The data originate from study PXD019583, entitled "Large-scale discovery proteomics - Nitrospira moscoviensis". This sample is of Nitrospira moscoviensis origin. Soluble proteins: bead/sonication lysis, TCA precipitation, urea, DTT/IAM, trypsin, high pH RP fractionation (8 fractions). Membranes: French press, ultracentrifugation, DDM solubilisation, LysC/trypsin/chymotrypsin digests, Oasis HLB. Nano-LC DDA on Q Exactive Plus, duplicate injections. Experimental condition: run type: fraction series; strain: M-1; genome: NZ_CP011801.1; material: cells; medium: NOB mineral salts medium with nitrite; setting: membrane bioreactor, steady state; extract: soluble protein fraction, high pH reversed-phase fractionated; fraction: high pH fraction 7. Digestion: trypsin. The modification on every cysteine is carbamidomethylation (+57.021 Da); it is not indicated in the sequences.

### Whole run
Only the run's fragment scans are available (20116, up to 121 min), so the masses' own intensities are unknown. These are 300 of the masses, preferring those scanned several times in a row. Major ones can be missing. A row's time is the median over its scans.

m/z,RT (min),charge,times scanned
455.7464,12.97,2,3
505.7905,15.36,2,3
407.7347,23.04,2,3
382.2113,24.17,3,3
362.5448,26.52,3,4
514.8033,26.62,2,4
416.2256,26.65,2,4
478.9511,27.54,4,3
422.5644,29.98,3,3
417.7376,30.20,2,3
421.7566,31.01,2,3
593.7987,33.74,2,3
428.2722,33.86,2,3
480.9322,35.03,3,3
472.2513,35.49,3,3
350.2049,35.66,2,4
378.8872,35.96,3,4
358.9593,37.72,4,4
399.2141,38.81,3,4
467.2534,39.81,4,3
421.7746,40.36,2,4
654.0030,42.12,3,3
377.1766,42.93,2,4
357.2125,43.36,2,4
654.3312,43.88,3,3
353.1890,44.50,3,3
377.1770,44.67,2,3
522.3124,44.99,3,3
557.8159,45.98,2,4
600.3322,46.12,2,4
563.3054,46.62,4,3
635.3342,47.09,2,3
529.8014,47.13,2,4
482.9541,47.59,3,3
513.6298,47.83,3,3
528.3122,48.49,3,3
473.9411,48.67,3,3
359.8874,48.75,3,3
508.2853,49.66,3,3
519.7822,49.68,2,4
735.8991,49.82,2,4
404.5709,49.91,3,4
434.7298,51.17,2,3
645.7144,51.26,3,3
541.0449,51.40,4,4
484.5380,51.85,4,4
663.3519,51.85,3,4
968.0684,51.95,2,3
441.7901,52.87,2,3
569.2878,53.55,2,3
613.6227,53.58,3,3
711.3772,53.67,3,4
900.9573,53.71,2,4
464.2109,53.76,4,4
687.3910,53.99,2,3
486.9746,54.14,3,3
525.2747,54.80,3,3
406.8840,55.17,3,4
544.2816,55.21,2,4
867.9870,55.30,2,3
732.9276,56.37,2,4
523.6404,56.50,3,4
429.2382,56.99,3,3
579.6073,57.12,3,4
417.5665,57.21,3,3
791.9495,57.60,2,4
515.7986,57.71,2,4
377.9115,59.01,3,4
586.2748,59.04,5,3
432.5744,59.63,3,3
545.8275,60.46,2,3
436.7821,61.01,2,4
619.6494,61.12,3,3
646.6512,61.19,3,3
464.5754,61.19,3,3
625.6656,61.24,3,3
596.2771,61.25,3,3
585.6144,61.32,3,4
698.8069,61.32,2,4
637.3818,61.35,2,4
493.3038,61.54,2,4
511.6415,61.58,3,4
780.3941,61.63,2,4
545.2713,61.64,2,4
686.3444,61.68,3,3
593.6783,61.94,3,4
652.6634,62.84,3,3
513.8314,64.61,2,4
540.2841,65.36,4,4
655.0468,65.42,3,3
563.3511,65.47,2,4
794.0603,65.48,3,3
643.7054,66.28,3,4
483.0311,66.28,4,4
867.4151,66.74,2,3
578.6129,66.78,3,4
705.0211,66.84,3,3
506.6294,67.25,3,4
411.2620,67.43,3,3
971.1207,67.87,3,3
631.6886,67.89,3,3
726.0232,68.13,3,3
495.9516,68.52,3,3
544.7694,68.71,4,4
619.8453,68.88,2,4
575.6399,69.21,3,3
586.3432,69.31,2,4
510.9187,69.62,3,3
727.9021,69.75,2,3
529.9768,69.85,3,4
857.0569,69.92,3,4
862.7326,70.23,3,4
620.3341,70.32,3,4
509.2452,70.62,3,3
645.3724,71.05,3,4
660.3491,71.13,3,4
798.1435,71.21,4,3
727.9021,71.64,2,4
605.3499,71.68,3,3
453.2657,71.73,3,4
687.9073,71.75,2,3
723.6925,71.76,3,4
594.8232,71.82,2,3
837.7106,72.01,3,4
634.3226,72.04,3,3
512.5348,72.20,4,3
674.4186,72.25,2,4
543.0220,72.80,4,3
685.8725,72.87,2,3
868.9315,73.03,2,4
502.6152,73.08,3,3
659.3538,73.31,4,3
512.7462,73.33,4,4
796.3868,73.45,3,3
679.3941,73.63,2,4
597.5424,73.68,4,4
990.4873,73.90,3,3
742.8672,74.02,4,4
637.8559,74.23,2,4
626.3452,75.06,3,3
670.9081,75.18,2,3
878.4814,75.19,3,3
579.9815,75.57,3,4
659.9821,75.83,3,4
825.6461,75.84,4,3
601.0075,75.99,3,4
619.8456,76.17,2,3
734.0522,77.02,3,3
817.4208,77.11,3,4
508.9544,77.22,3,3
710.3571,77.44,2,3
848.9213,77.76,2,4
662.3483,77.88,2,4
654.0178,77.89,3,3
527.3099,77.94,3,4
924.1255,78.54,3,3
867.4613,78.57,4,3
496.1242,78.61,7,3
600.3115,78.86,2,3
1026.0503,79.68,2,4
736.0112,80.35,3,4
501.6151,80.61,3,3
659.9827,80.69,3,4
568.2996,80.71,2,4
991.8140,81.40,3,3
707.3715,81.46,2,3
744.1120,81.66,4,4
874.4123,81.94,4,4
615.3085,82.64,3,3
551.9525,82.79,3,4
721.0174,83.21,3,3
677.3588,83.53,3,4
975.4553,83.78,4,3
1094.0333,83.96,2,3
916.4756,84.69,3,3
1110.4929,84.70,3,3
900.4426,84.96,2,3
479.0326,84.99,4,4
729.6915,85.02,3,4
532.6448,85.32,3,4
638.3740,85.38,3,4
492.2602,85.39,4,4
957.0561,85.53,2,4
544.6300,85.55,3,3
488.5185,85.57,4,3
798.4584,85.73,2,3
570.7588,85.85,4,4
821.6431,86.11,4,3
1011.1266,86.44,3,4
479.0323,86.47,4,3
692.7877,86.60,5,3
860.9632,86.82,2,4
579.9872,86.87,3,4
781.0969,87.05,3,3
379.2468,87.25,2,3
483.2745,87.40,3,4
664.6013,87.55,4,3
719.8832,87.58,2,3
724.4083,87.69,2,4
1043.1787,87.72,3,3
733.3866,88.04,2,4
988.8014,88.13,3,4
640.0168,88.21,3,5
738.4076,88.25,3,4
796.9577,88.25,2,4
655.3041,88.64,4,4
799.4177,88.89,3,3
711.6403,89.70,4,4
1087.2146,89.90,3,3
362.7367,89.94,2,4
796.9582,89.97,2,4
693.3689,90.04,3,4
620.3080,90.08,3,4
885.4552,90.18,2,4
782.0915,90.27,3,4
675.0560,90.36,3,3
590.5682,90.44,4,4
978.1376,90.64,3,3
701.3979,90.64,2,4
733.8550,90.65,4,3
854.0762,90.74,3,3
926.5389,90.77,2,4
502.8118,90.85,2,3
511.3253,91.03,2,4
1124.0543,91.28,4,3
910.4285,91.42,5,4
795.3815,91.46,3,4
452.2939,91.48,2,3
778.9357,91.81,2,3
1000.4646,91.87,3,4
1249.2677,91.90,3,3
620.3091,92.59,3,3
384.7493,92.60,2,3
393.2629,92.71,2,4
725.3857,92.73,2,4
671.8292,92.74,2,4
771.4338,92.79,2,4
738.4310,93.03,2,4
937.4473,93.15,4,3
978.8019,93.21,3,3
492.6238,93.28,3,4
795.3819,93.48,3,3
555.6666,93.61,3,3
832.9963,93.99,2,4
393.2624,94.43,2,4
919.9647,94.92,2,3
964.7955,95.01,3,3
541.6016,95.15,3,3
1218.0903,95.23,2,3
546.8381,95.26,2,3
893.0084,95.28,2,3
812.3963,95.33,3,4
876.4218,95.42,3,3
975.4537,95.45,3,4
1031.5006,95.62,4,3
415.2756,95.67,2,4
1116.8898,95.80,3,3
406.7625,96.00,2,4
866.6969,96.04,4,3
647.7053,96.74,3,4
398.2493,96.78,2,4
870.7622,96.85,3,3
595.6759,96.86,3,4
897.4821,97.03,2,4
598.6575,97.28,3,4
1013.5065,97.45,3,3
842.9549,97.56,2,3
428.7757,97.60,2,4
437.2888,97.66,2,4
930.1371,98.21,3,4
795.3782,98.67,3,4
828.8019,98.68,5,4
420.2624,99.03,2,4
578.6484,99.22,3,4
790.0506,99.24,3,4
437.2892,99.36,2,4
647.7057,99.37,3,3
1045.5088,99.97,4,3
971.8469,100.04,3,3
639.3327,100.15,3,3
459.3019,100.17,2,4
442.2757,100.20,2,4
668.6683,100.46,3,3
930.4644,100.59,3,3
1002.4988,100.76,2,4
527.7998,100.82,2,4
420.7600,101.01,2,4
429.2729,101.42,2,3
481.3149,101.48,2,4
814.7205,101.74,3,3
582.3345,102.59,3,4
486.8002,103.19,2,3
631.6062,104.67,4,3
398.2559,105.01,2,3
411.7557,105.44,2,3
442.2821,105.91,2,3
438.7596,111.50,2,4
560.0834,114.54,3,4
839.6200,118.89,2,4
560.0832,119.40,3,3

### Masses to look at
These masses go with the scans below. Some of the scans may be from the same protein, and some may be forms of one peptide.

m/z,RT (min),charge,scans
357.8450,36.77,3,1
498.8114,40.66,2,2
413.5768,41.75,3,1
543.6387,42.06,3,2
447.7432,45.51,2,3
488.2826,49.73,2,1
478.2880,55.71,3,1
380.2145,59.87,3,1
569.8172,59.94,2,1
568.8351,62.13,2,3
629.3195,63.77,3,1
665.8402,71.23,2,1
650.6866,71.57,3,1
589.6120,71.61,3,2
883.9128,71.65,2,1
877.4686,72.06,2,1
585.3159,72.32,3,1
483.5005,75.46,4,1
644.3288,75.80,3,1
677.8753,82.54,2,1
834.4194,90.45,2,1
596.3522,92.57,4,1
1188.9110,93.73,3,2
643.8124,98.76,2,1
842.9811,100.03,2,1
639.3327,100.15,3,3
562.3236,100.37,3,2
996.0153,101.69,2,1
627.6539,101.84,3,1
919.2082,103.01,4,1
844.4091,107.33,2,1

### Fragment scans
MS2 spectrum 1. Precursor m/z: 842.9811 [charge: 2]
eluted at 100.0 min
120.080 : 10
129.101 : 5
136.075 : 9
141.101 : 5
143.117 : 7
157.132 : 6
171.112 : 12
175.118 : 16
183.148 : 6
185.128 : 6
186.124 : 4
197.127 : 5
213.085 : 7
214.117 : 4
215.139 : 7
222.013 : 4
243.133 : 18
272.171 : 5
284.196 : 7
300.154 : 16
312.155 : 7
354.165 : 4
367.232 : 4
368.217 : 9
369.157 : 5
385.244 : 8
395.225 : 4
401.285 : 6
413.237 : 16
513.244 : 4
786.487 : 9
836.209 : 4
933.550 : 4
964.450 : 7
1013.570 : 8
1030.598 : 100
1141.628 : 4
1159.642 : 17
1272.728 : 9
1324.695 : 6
Proposed sequence: LGLELEPFGASAVLLR
Conf.: near certain, 99%
Protein: DNA mismatch repair protein MutL (mutL, A0A0K2GGW3)
Fragment assignments:
mz,ion
1030.598,y10
243.133,int(LE)
1159.642,y11
300.154,int(GLE)
413.237,b4
175.118,y1
171.112,b2
120.080,F immonium
1272.728,y12
786.487,y8
385.244,a4
1013.570,y10-NH3
284.196,b3
215.139,int(LE-CO)
143.117,a2
401.285,y3
933.550,y9
1141.628,y11-H2O
395.225,b4-H2O

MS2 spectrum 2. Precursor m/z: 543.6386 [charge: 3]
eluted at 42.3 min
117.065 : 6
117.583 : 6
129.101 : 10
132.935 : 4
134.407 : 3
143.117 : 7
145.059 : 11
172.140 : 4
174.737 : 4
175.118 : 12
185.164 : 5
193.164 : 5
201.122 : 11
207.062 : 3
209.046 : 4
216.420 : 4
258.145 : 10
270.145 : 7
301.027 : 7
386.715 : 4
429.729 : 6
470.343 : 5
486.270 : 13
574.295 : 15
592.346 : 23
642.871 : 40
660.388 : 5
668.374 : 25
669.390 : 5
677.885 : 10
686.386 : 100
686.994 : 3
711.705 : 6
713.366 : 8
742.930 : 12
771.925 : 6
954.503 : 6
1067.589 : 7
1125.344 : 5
Proposed sequence: SGLSTVILQRPSSQR
Conf.: near certain, 99%
Protein: Trypsin-like serine peptidase, S1C (NITMOv2_0373, A0A0K2G7G1)
Fragment assignments:
mz,ion
686.386,y12²⁺
642.871,y11²⁺
592.346,y10²⁺
574.295,y5
486.270,y8²⁺
175.118,y1
742.930,y13²⁺
201.122,int(LS)
145.059,b2
258.145,b3
713.366,y6-NH3
1067.589,y9-NH3
429.729,y7²⁺
954.503,y8-NH3
117.065,a2

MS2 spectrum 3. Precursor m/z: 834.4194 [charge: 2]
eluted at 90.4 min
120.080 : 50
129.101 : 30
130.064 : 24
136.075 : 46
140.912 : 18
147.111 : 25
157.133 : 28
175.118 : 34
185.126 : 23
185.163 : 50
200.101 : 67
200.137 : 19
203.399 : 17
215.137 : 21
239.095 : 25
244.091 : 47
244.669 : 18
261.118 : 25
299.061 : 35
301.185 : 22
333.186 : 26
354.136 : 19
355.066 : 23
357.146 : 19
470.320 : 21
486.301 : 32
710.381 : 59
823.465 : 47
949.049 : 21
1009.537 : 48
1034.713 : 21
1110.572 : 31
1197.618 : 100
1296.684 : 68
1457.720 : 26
Proposed sequence: GDAQVSTWLYTIASR
Conf.: near certain, 99%
Protein: Putative RNA polymerase sigma-E factor (Sigma-24) (NITMOv2_4588, A0A0K2GJ48)
Fragment assignments:
mz,ion
1197.618,y10
1296.684,y11
200.101,int(AQ)
710.381,y6
1009.537,y8
244.091,b3
823.465,y7
136.075,Y immonium
175.118,y1
157.133,int(IA-CO)
333.186,y3
185.126,int(IA)
215.137,int(TI)
354.136,b4-H2O

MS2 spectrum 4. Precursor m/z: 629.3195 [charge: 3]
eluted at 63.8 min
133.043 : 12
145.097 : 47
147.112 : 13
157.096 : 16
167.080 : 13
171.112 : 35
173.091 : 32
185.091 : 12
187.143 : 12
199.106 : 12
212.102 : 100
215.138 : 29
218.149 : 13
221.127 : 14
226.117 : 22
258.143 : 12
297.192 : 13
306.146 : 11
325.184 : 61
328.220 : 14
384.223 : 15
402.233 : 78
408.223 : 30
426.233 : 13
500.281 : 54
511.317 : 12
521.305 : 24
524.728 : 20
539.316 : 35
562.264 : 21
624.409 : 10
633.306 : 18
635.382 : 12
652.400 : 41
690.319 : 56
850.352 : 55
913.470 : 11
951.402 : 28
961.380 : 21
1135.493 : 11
Proposed sequence: PNITLLVSPTCGACPSAK
Conf.: near certain, 99%
Protein: Putative Thioredoxin (NITMOv2_2266, A0A0K2GDI8)
Fragment assignments:
mz,ion
212.102,b2
402.233,y4
325.184,b3
690.319,y7
850.352,y8
652.400,b6
171.112,int(PT-CO)
539.316,b5
408.223,b4-H2O
215.138,int(IT)
951.402,y9
521.305,b5-H2O
562.264,y5
524.728,y10²⁺
633.306,y6
157.096,int(SP-CO)
384.223,y4-H2O
328.220,int(ITL)
426.233,b4
147.112,y1
297.192,a3
167.080,int(SP-H2O)
218.149,y2
199.106,int(PT)
185.091,int(SP)
187.143,int(IT-CO)
635.382,b6-NH3
133.043,C(cam) immonium
1135.493,y11
624.409,a6

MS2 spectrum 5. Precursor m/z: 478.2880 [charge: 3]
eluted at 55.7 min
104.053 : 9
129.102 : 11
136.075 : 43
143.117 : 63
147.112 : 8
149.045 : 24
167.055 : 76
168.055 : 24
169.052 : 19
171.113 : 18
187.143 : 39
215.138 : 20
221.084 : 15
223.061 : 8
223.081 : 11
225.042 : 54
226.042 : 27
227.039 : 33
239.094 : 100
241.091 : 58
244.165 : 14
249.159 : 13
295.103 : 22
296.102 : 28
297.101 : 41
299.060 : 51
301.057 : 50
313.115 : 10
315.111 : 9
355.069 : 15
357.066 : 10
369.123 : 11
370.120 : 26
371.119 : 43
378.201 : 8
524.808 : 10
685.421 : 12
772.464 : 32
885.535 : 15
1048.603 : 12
Proposed sequence: AVTLYLSTLRAPK
Conf.: near certain, 99%
Protein: Putative dihem cytochrome c (NITMOv2_0741, A0A0K2G990)
Fragment assignments:
mz,ion
143.117,a2
136.075,Y immonium
772.464,y7
171.113,b2
885.535,y8
244.165,y2
1048.603,y9
129.102,y1-H2O
524.808,y9²⁺
147.112,y1

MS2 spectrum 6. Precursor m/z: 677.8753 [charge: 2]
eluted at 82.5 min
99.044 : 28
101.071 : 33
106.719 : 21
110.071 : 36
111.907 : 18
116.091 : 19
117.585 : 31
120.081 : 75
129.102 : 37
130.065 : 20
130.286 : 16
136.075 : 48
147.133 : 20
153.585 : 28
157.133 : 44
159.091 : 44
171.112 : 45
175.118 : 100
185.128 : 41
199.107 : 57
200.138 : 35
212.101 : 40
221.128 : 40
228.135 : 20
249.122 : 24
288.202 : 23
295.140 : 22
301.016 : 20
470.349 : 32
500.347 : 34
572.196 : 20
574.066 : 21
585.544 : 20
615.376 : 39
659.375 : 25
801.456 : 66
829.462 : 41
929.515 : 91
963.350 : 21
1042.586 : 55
Proposed sequence: TPNLQWDLVLR
Conf.: near certain, 99%
Protein: Uncharacterized protein (NITMOv2_2998, A0A0K2GEN2)
Fragment assignments:
mz,ion
175.118,y1
929.515,y7
801.456,y6
199.107,b2
1042.586,y8
171.112,a2
159.091,W immonium
615.376,y5
500.347,y4
101.071,Q immonium
288.202,y2
295.140,b3-H2O

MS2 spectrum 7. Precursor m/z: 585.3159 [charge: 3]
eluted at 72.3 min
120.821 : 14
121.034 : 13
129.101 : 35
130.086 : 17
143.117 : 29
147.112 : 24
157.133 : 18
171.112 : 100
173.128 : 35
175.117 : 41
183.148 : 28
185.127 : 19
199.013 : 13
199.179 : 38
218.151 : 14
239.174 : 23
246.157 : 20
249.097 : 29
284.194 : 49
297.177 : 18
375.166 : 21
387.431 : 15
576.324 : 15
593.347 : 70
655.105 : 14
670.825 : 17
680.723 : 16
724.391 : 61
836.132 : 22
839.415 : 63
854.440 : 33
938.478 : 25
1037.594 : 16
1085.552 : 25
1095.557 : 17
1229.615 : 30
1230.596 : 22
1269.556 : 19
Proposed sequence: VALIQGSFVDMPLHAR
Conf.: near certain, 99%
Protein: Ribosomal RNA small subunit methyltransferase H (mraW, A0A0K2G7Z3)
Fragment assignments:
mz,ion
171.112,b2
593.347,y5
839.415,y7
724.391,y6
284.194,b3
175.117,y1
1229.615,y11
143.117,a2
1085.552,y9
938.478,y8
246.157,y2
185.127,int(AL)
157.133,int(AL-CO)
297.177,y5²⁺
670.825,y12-NH3²⁺
576.324,y5-NH3

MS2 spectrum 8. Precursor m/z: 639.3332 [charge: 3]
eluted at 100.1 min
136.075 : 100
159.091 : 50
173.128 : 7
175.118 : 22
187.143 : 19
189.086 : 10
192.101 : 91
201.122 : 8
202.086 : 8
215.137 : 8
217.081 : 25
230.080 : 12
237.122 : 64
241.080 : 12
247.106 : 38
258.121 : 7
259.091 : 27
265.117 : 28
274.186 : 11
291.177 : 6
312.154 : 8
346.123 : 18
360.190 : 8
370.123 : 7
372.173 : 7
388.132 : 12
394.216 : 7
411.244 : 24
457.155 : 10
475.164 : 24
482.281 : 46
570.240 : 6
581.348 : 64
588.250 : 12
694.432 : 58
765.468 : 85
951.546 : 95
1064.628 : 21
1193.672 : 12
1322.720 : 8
Proposed sequence: YTLSEEEIWAIVAHVR
Conf.: near certain, 99%
Protein: Putative dihem cytochrome c (NITMOv2_0741, A0A0K2G990)
Fragment assignments:
mz,ion
136.075,Y immonium
951.546,y8
765.468,y7
581.348,y5
237.122,a2
694.432,y6
159.091,W immonium
482.281,y4
247.106,b2-H2O
265.117,b2
259.091,int(EE)
217.081,int(SE)
475.164,int(SEEE)
411.244,y3
175.118,y1
1064.628,y9
187.143,int(TL-CO)
346.123,int(SEE)
388.132,int(EEE)
241.080,int(EE-H2O)
1193.672,y10
274.186,y2
189.086,int(SE-CO)
201.122,int(LS)
1322.720,y11
215.137,int(TL)
360.190,b3-H2O
372.173,int(EEI)
394.216,y3-NH3
258.121,int(WA)
370.123,int(EEE-H2O)
173.128,int(LS-CO)
291.177,y5²⁺

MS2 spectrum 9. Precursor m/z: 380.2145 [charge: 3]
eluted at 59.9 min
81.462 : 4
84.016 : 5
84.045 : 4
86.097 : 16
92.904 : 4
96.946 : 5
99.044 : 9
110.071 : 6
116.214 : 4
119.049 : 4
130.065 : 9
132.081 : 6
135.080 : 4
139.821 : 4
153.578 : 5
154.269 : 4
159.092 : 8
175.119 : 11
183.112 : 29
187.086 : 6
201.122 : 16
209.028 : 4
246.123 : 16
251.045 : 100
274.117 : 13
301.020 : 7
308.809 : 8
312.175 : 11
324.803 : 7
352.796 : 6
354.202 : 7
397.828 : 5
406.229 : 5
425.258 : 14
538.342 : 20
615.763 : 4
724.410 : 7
Proposed sequence: EVVSWLLHR
Conf.: near certain, 99%
Protein: Ribosomal RNA small subunit methyltransferase H (mraW, A0A0K2G7Z3)
Fragment assignments:
mz,ion
538.342,y4
86.097,L/I immonium
201.122,a2
425.258,y3
175.119,y1
312.175,y2
159.092,W immonium
354.202,y5-NH3²⁺
110.071,H immonium
406.229,y6²⁺
84.045,E-H2O immonium

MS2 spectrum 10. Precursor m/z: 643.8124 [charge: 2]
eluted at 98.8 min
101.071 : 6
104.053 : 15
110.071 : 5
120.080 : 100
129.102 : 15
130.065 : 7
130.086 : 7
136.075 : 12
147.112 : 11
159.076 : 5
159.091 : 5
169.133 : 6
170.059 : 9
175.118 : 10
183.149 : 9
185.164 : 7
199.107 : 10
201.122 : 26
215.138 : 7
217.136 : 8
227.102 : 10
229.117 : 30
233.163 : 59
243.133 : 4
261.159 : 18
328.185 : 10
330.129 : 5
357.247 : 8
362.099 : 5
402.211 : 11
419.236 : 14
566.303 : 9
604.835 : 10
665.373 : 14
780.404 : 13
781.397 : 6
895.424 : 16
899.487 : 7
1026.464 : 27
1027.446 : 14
Proposed sequence: FLMDDVFPFR
Conf.: near certain, 99%
Protein: Uncharacterized protein (NITMOv2_2998, A0A0K2GEN2)
Fragment assignments:
mz,ion
120.080,F immonium
233.163,a2
1026.464,y8
261.159,b2
895.424,y7
104.053,M immonium
419.236,y3
665.373,y5
780.404,y6
402.211,y3-NH3
175.118,y1
566.303,y4
330.129,int(DDV)
362.099,int(MDD)

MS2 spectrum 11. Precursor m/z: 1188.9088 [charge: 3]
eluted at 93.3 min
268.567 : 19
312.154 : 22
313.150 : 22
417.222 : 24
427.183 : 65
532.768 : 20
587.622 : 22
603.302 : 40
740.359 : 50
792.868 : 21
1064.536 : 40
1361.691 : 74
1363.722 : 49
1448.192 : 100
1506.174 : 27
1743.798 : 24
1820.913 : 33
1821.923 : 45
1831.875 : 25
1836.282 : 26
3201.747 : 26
Proposed sequence: unidentified

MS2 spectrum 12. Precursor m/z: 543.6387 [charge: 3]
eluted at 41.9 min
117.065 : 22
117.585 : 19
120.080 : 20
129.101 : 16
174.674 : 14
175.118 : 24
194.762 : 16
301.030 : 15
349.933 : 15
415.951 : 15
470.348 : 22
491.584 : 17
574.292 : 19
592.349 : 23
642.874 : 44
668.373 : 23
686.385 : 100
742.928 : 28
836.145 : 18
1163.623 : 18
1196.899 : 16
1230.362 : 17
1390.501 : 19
The same precursor as scan 2 and at about the same time. Shared peaks include scan 2's y1, y5, y10²⁺, y11²⁺, y12²⁺ and y13²⁺.
Proposed sequence: SGLSTVILQRPSSQR
Conf.: very likely, 90%
Protein: Trypsin-like serine peptidase, S1C (NITMOv2_0373, A0A0K2G7G1)
Fragment assignments:
mz,ion
686.385,y12²⁺
642.874,y11²⁺
742.928,y13²⁺
175.118,y1
592.349,y10²⁺
117.065,a2
574.292,y5

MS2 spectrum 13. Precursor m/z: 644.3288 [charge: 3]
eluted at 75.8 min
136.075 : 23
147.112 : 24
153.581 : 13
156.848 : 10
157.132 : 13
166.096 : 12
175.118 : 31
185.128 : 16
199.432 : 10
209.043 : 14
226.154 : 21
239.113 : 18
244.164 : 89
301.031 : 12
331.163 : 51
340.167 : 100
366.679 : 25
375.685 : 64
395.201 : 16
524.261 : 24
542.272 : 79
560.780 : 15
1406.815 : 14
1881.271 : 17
Proposed sequence: HTGVFHAIAEGYGSFLPK
Conf.: very likely, 90%
Protein: DNA mismatch repair protein MutL (mutL, A0A0K2GGW3)
Fragment assignments:
mz,ion
340.167,b6²⁺
244.164,y2
542.272,b5
375.685,b7²⁺
331.163,b6-H2O²⁺
366.679,b7-H2O²⁺
524.261,b5-H2O
147.112,y1
136.075,Y immonium
226.154,y2-H2O
239.113,b2
185.128,int(AI)
395.201,b4
560.780,b11²⁺
157.132,int(AI-CO)

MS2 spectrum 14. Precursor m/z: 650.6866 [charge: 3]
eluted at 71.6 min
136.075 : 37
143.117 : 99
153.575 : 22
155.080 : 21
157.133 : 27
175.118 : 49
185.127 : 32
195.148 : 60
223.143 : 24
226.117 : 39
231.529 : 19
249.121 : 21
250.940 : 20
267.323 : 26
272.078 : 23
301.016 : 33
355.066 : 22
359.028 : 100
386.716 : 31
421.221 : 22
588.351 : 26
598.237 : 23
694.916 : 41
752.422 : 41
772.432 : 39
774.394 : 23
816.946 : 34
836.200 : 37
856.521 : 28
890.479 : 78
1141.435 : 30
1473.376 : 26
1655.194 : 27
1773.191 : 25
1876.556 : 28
Proposed sequence: GIFEDLLRPHPGVVSSAR
Conf.: very likely, 90%
Protein: Mercuric transport protein MerT (NITMOv2_4203, A0A0K2GHY6)
Fragment assignments:
mz,ion
143.117,a2
890.479,y16²⁺
175.118,y1
694.916,y13²⁺
752.422,y14²⁺
772.432,y8
816.946,y15²⁺
386.716,y8²⁺

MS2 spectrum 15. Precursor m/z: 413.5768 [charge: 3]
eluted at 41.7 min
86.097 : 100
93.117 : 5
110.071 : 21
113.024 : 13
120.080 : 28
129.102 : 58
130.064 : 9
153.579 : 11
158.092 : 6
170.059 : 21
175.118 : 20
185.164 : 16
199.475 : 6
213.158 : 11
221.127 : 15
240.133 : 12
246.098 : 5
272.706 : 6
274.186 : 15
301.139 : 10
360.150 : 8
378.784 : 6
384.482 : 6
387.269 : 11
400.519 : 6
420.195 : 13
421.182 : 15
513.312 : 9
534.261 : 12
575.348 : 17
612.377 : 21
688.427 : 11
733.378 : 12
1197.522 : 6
Proposed sequence: QATHLLSTLVR
Conf.: near certain, 99%
Protein: histidine kinase (NITMOv2_0513, A0A0K2G7X2)
Fragment assignments:
mz,ion
86.097,L/I immonium
110.071,H immonium
175.118,y1
575.348,y5
185.164,int(LV-CO)
421.182,b4-NH3
274.186,y2
420.195,b4-H2O
534.261,b5-NH3
213.158,int(LV)
387.269,y3
688.427,y6
158.092,y1-NH3

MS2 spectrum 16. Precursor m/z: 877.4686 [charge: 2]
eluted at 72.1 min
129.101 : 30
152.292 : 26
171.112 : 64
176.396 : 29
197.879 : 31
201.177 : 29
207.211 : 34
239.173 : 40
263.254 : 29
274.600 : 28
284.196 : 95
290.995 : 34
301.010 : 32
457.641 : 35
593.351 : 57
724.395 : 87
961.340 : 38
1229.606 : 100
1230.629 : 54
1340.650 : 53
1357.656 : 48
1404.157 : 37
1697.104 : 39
Same neutral mass as scan 7, in a different charge state and at about the same time. Shared peaks include that scan's b2, b3, y5, y6 and y11.
Proposed sequence: VALIQGSFVDMPLHAR
Conf.: very likely, 90%
Protein: Ribosomal RNA small subunit methyltransferase H (mraW, A0A0K2G7Z3)
Fragment assignments:
mz,ion
1229.606,y11
284.196,b3
724.395,y6
171.112,b2
593.351,y5
1340.650,y12-NH3
1357.656,y12

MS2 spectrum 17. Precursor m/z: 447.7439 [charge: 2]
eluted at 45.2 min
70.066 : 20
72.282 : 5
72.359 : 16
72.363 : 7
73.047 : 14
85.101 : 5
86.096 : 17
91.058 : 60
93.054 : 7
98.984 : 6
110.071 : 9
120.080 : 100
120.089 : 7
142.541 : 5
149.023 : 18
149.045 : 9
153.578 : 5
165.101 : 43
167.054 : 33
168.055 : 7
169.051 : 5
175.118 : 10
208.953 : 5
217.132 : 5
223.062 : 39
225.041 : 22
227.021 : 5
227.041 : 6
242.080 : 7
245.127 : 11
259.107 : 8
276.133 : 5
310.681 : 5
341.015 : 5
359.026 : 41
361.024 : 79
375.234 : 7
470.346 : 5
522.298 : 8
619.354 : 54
Proposed sequence: FQPFLSR
Conf.: very likely, 95%
Protein: CBS domain-containing protein (NITMOv2_1283, A0A0K2G9R5)
Fragment assignments:
mz,ion
120.080,F immonium
619.354,y5
70.066,P immonium
86.096,L/I immonium
245.127,y2-NH3
175.118,y1
522.298,y4
259.107,b2-NH3
375.234,y3
276.133,b2

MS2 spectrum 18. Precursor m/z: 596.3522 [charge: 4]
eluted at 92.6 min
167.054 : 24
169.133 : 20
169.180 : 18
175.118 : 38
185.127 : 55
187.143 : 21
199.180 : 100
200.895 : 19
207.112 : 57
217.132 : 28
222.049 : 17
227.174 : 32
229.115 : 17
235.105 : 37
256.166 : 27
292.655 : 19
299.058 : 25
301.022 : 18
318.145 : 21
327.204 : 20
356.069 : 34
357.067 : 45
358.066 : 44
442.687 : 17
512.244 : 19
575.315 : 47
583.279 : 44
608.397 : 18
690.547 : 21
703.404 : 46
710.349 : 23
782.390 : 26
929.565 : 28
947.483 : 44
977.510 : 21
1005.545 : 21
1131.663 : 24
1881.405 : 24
Proposed sequence: ILALAALDKGDGLTTLLKAESLR
Conf.: very likely, 90%
Protein: Response regulatory domain-containing protein (NITMOv2_1168, A0A0K2G9R1)
Fragment assignments:
mz,ion
199.180,a2
575.315,y5
703.404,y6
175.118,y1
227.174,b2
929.565,y8
256.166,int(ALA)
1131.663,y10
327.204,int(ALAA)

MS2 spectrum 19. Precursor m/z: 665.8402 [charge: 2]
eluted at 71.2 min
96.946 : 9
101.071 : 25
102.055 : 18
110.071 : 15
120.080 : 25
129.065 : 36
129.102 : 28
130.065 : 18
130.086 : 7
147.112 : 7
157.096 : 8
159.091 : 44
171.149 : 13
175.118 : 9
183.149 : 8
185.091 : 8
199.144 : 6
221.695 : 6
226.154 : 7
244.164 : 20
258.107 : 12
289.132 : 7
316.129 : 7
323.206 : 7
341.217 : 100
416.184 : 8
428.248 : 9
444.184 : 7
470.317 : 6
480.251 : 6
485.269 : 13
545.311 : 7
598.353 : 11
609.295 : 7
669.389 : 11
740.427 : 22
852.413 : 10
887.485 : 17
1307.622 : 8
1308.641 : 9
Proposed sequence: GAEWFAAIGSPPK
Conf.: near certain, 99%
Protein: NADH-quinone oxidoreductase subunit F (nuoF, A0A0K2G7R9)
Fragment assignments:
mz,ion
341.217,y3
159.091,W immonium
129.065,b2
129.102,y1-H2O
120.080,F immonium
101.071,a2
740.427,y8
244.164,y2
102.055,E immonium
485.269,y5
258.107,b3
598.353,y6
669.389,y7
428.248,y4
185.091,int(SP)
157.096,int(SP-CO)
130.086,y1-NH3
323.206,y3-H2O
316.129,int(EW)
226.154,y2-H2O
444.184,b4
147.112,y1

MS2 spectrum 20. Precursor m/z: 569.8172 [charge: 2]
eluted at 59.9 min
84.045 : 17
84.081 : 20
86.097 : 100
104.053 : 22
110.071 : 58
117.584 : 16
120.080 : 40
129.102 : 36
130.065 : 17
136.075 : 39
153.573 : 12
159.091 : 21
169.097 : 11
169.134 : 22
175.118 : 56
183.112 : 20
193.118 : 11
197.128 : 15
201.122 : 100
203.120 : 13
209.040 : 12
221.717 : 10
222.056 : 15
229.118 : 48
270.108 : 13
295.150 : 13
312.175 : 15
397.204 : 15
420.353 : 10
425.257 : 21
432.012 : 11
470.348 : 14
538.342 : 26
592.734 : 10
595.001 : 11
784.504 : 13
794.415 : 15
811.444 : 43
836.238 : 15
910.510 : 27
Same neutral mass as scan 9, at another charge and at about the same time. Recurring here: scan 9's y1, y2, y3 and y4.
Proposed sequence: EVVSWLLHR
Conf.: near certain, 99%
Protein: Ribosomal RNA small subunit methyltransferase H (mraW, A0A0K2G7Z3)
Fragment assignments:
mz,ion
86.097,L/I immonium
201.122,a2
110.071,H immonium
175.118,y1
229.118,b2
811.444,y6
910.510,y7
538.342,y4
159.091,W immonium
425.257,y3
84.045,E-H2O immonium
312.175,y2
397.204,b4-H2O
794.415,y6-NH3
295.150,y2-NH3

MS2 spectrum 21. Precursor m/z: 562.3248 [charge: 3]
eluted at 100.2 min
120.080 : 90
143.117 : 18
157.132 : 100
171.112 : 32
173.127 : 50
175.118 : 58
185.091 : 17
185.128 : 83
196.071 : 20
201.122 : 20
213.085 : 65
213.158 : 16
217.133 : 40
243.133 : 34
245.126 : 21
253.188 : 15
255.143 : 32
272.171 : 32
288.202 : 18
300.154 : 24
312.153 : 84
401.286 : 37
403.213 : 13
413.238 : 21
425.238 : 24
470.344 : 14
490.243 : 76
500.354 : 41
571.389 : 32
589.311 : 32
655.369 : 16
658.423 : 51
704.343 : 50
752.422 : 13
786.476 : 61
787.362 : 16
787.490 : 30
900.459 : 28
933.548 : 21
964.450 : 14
Same neutral mass as scan 1, in a different charge state and at about the same time. Recurring here: that scan's b2, b4, y1, y3, y8 and y9.
Proposed sequence: LGLELEPFGASAVLLR
Conf.: near certain, 99%
Protein: DNA mismatch repair protein MutL (mutL, A0A0K2GGW3)
Fragment assignments:
mz,ion
120.080,F immonium
786.476,y8
175.118,y1
658.423,y6
500.354,y4
401.286,y3
171.112,b2
571.389,y5
300.154,int(GLE)
933.548,y9
413.238,b4
288.202,y2
143.117,a2
655.369,b6
752.422,b7

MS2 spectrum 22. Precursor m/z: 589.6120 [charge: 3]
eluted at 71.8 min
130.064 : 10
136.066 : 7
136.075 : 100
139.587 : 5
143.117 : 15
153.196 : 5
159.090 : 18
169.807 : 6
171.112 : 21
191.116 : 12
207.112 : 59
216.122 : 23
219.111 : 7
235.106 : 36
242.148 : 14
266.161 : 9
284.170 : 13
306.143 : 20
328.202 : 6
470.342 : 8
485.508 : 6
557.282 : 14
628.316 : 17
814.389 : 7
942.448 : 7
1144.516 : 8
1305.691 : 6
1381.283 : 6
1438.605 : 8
Proposed sequence: YAAVAFSDQWASWHK
Conf.: near certain, 99%
Protein: Uncharacterized protein (NITMOv2_1184, A0A0K2G9I3)
Fragment assignments:
mz,ion
136.075,Y immonium
207.112,a2
235.106,b2
171.112,int(AV)
306.143,b3
159.090,W immonium
628.316,y5
143.117,int(AV-CO)
242.148,int(AAV)
557.282,y4
284.170,y2
191.116,int(AF-CO)
266.161,y2-H2O
1144.516,y9
814.389,y6
942.448,y7
219.111,int(AF)

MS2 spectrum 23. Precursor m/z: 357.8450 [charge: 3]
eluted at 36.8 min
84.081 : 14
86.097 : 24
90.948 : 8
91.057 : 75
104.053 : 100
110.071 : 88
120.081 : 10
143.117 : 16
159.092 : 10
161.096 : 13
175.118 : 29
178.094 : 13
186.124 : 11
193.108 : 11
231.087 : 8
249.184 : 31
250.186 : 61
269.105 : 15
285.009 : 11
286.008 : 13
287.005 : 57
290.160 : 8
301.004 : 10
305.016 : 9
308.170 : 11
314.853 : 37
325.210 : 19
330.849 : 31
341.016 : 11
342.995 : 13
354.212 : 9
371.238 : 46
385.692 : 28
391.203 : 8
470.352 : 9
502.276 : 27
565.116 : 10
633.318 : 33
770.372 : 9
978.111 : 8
Proposed sequence: MGIHMMPVR
Conf.: near certain, 99%
Protein: Putative Serine protease (NITMOv2_1350, A0A0K2G9Z8)
Fragment assignments:
mz,ion
104.053,M immonium
110.071,H immonium
371.238,y3
633.318,y5
175.118,y1
385.692,y6²⁺
502.276,y4
86.097,L/I immonium
269.105,int(HM)
308.170,int(GIH)
186.124,y3²⁺
770.372,y6
354.212,y3-NH3

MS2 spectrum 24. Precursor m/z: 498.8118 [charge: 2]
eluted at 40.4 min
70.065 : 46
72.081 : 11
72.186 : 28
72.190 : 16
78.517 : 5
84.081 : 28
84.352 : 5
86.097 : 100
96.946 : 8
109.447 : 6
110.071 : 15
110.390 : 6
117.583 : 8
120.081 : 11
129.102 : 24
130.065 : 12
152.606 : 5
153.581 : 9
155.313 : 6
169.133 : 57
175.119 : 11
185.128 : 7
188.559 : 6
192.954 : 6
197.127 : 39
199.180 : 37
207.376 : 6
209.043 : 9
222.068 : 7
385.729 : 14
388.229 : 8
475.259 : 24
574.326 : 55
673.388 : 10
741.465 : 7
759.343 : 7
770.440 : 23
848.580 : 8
Proposed sequence: LIPVVSAAAR
Conf.: near certain, 99%
Protein: Dihydropteroate synthase (folP, A0A0K2GB58)
Fragment assignments:
mz,ion
86.097,L/I immonium
169.133,int(PV-CO)
574.326,y6
70.065,P immonium
197.127,int(PV)
199.180,a2
475.259,y5
770.440,y8
385.729,y8²⁺
72.081,V immonium
175.119,y1
673.388,y7
388.229,y4

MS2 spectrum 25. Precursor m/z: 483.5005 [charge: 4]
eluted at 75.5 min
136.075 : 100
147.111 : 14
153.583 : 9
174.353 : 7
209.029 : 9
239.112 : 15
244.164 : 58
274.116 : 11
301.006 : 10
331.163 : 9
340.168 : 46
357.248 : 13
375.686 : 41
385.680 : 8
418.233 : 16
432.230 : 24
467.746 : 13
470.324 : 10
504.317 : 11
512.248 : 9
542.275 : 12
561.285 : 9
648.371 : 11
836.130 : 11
Same neutral mass as scan 13, in a different charge state and at about the same time. Shared peaks include that scan's b2, b5, b6²⁺, b7²⁺, y1 and y2.
Proposed sequence: HTGVFHAIAEGYGSFLPK
Conf.: near certain, 99%
Protein: DNA mismatch repair protein MutL (mutL, A0A0K2GGW3)
Fragment assignments:
mz,ion
136.075,Y immonium
244.164,y2
340.168,b6²⁺
375.686,b7²⁺
432.230,b8²⁺
239.112,b2
147.111,y1
357.248,y3
467.746,b9²⁺
542.275,b5
648.371,y6
504.317,y4
331.163,b6-H2O²⁺

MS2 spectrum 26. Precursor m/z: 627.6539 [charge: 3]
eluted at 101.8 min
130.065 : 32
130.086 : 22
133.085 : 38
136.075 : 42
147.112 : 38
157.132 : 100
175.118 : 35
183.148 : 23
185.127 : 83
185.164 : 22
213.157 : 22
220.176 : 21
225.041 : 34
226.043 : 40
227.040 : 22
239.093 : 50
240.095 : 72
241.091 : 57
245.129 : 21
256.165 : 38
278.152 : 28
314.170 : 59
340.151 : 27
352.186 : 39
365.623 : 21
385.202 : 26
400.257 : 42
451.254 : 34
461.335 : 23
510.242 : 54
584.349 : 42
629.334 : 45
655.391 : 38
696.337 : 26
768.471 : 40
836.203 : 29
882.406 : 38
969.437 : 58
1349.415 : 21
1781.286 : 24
Proposed sequence: ALAELMLAVSGESVTMMK
Conf.: near certain, 99%
Protein: Uncharacterized protein (NITMOv2_1184, A0A0K2G9I3)
Fragment assignments:
mz,ion
157.132,a2
185.127,b2
314.170,int(LAE)
969.437,y9
510.242,y4
629.334,b6
256.165,b3
147.112,y1
882.406,y8
278.152,y2
385.202,b4
696.337,y6
130.086,y1-NH3

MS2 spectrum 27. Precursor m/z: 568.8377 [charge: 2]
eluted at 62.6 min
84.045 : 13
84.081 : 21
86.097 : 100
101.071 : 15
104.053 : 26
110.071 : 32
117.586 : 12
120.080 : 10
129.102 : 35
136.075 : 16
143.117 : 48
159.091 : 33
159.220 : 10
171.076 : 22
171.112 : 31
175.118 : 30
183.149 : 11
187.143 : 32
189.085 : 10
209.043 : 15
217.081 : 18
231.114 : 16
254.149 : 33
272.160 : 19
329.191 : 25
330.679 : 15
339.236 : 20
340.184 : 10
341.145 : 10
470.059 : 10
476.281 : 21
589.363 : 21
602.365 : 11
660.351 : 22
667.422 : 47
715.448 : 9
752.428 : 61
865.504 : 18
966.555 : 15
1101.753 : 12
Against scan 5, this peptide measures about 296.18 Da lighter. Recurring here: that scan's b2. Shifted by that mass: that scan's y7 to 476.281 (y4 here), y8 to 589.363 (y5 here), y9 to 752.428 (y6 here).
Proposed sequence: AVTLYLSTLR
Conf.: near certain, 99%
Protein: Putative dihem cytochrome c (NITMOv2_0741, A0A0K2G990)
Fragment assignments:
mz,ion
86.097,L/I immonium
752.428,y6
143.117,a2
254.149,b3-H2O
171.112,b2
175.118,y1
171.076,int(ST-H2O)
589.363,y5
476.281,y4
272.160,b3
865.504,y7
136.075,Y immonium
966.555,y8
189.085,int(ST)

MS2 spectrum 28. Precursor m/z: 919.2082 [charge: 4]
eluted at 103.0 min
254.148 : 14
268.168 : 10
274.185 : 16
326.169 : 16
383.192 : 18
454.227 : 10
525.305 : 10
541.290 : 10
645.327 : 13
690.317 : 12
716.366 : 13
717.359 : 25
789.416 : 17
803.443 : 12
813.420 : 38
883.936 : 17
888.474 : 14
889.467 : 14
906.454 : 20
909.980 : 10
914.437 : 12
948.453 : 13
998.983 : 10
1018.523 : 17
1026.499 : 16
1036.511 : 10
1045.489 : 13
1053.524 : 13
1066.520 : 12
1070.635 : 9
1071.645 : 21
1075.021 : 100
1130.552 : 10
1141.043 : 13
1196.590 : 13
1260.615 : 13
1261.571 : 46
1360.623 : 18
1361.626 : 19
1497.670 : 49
Proposed sequence: unidentified

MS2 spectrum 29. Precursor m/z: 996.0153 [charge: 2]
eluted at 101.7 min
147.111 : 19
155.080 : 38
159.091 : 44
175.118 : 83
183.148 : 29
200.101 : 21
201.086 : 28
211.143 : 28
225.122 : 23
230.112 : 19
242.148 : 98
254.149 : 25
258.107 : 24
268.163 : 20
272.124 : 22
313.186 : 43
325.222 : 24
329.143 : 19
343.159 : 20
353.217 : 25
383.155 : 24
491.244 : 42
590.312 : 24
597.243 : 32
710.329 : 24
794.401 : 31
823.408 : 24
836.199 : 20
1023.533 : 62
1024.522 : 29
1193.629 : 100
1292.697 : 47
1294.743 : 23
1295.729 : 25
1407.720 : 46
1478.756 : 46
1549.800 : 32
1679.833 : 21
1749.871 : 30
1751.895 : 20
Proposed sequence: IQAEAADVGISLLLFCDR
Conf.: near certain, 99%
Protein: MazG nucleotide pyrophosphohydrolase (NITMOv2_3338, A0A0K2GFK4)
Fragment assignments:
mz,ion
1193.629,y10
242.148,b2
175.118,y1
1023.533,y8
1292.697,y11
1407.720,y12
1478.756,y13
313.186,b3
1549.800,y14
597.243,y4
1749.871,y16
201.086,int(AE)
258.107,int(AAD)
710.329,y5
823.408,y6
225.122,b2-NH3
272.124,int(AEA)
200.101,int(QA)
343.159,int(AEAA)
329.143,int(QAE)

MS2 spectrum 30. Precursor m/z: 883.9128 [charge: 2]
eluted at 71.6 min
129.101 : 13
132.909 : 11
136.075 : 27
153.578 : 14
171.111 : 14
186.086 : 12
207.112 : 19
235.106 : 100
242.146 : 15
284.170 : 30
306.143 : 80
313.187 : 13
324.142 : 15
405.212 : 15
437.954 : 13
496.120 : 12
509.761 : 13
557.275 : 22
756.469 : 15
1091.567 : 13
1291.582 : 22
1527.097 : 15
The same neutral mass as scan 22, at another charge and at about the same time. Recurring here: scan 22's b2, b3, y2 and y4.
Proposed sequence: YAAVAFSDQWASWHK
Conf.: very likely, 90%
Protein: Uncharacterized protein (NITMOv2_1184, A0A0K2G9I3)
Fragment assignments:
mz,ion
235.106,b2
306.143,b3
284.170,y2
136.075,Y immonium
557.275,y4
1291.582,y10
207.112,a2
242.146,int(AAV)
324.142,int(WH)
405.212,b4
171.111,int(AV)
313.187,int(AAVA)
129.101,y1-H2O

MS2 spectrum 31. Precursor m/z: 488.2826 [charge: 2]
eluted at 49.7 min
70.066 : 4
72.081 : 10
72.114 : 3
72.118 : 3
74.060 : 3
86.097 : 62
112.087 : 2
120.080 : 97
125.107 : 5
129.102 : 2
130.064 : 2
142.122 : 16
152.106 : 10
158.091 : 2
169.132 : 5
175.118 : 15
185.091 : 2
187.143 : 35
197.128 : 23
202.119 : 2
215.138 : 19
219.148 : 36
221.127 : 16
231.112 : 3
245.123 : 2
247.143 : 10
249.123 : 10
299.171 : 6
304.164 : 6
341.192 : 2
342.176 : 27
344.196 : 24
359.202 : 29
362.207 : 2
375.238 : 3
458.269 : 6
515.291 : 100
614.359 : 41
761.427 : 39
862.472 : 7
Proposed sequence: LTFVGVPSR
Conf.: near certain, 99%
Protein: Putative Thioredoxin (NITMOv2_2266, A0A0K2GDI8)
Fragment assignments:
mz,ion
515.291,y5
120.080,F immonium
86.097,L/I immonium
614.359,y6
761.427,y7
219.148,int(FV-CO)
187.143,a2
359.202,y3
342.176,y3-NH3
344.196,b3-H2O
197.128,b2-H2O
215.138,b2
221.127,y4-NH3²⁺
175.118,y1
249.123,int(TF)
247.143,int(FV)
72.081,V immonium
862.472,y8
299.171,y6-NH3²⁺
304.164,int(FVG)
458.269,y4
70.066,P immonium
74.060,T immonium
231.112,int(TF-H2O)
245.123,y2-NH3
112.087,R-NH3 immonium
185.091,int(PS)
362.207,b3
341.192,y3-H2O
158.091,y1-NH3

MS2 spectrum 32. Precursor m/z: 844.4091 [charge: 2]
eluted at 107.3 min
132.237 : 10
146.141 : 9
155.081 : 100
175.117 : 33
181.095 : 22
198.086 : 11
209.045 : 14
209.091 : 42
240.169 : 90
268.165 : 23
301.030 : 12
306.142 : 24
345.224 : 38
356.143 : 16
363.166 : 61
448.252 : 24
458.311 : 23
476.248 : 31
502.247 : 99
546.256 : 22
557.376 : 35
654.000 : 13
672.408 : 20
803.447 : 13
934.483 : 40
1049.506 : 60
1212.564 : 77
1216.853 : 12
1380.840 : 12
Proposed sequence: [Gln->pyro-Glu]-QPPGLYDMMDVLGLR
Conf.: near certain, 99%
Protein: 4-hydroxy-tetrahydrodipicolinate reductase (dapB, A0A0K2G7A9)
Fragment assignments:
mz,ion
155.081,int(PG)
1212.564,y10
363.166,b4
1049.506,y9
209.091,b2
934.483,y8
345.224,y3
557.376,y5
175.117,y1
476.248,b5
448.252,a5
306.142,b3
458.311,y4
268.165,int(PGL)
181.095,a2
546.256,int(PGLYD)
672.408,y6
803.447,y7

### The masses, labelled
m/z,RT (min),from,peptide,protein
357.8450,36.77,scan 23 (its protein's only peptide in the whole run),MGIHMMPVR,Putative Serine protease (A0A0K2G9Z8) (rests on one peptide)
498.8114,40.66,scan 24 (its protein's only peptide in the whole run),LIPVVSAAAR,folP (rests on one peptide)
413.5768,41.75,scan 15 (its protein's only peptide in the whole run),QATHLLSTLVR,histidine kinase (A0A0K2G7X2) (rests on one peptide)
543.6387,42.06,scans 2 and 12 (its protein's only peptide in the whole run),SGLSTVILQRPSSQR,"Trypsin-like serine peptidase, S1C (A0A0K2G7G1) (rests on one peptide)"
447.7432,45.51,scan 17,FQPFLSR,CBS domain-containing protein (A0A0K2G9R5)
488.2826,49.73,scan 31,LTFVGVPSR,Putative Thioredoxin (A0A0K2GDI8)
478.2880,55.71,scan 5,AVTLYLSTLRAPK,Putative dihem cytochrome c (A0A0K2G990)
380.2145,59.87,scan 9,EVVSWLLHR,mraW
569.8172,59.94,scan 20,EVVSWLLHR,mraW
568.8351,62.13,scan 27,AVTLYLSTLR,Putative dihem cytochrome c (A0A0K2G990)
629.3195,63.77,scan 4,PNITLLVSPTCGACPSAK,Putative Thioredoxin (A0A0K2GDI8)
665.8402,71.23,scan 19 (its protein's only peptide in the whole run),GAEWFAAIGSPPK,nuoF (rests on one peptide)
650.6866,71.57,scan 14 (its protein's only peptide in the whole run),GIFEDLLRPHPGVVSSAR,Mercuric transport protein MerT (A0A0K2GHY6) (rests on one peptide)
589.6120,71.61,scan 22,YAAVAFSDQWASWHK,Uncharacterized protein (A0A0K2G9I3)
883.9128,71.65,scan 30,YAAVAFSDQWASWHK,Uncharacterized protein (A0A0K2G9I3)
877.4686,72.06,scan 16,VALIQGSFVDMPLHAR,mraW
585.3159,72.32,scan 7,VALIQGSFVDMPLHAR,mraW
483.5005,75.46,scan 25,HTGVFHAIAEGYGSFLPK,mutL
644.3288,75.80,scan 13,HTGVFHAIAEGYGSFLPK,mutL
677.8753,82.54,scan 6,TPNLQWDLVLR,Uncharacterized protein (A0A0K2GEN2)
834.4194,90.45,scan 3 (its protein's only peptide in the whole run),GDAQVSTWLYTIASR,Putative RNA polymerase sigma-E factor (Sigma-24) (A0A0K2GJ48) (rests on one peptide)
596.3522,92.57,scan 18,ILALAALDKGDGLTTLLKAESLR,Response regulatory domain-containing protein (A0A0K2G9R1)
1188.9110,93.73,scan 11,unknown,-
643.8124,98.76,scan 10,FLMDDVFPFR,Uncharacterized protein (A0A0K2GEN2)
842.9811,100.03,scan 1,LGLELEPFGASAVLLR,mutL
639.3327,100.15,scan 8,YTLSEEEIWAIVAHVR,Putative dihem cytochrome c (A0A0K2G990)
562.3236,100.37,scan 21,LGLELEPFGASAVLLR,mutL
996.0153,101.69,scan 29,IQAEAADVGISLLLFCDR,MazG nucleotide pyrophosphohydrolase (A0A0K2GFK4)
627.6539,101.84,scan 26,ALAELMLAVSGESVTMMK,Uncharacterized protein (A0A0K2G9I3)
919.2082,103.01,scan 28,unknown,-
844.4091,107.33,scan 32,[Gln->pyro-Glu]-QPPGLYDMMDVLGLR,dapB

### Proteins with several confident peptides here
- Scans 1, 13, 21 and 25: 2 peptides of DNA mismatch repair protein MutL (mutL, A0A0K2GGW3). These scans cover residues 266-283 and 479-494 of its 593 residues.
- Scans 4 and 31: 2 peptides of Putative Thioredoxin (NITMOv2_2266, A0A0K2GDI8). These scans cover residues 2-19 and 64-72 of its 87 residues.
- Scans 5, 8 and 27: 3 peptides of Putative dihem cytochrome c (NITMOv2_0741, A0A0K2G990). These scans cover residues 116-131 and 310-322 of its 333 residues.
- Scans 6 and 10: 2 peptides of Uncharacterized protein (NITMOv2_2998, A0A0K2GEN2). These scans cover residues 256-266 and 297-306 of its 306 residues.
- Scans 7, 9, 16 and 20: 2 peptides of Ribosomal RNA small subunit methyltransferase H (mraW, A0A0K2G7Z3). These scans cover residues 4-12 and 65-80 of its 296 residues.
- Scans 22, 26 and 30: 2 peptides of Uncharacterized protein (NITMOv2_1184, A0A0K2G9I3). These scans cover residues 14-31 and 259-273 of its 277 residues.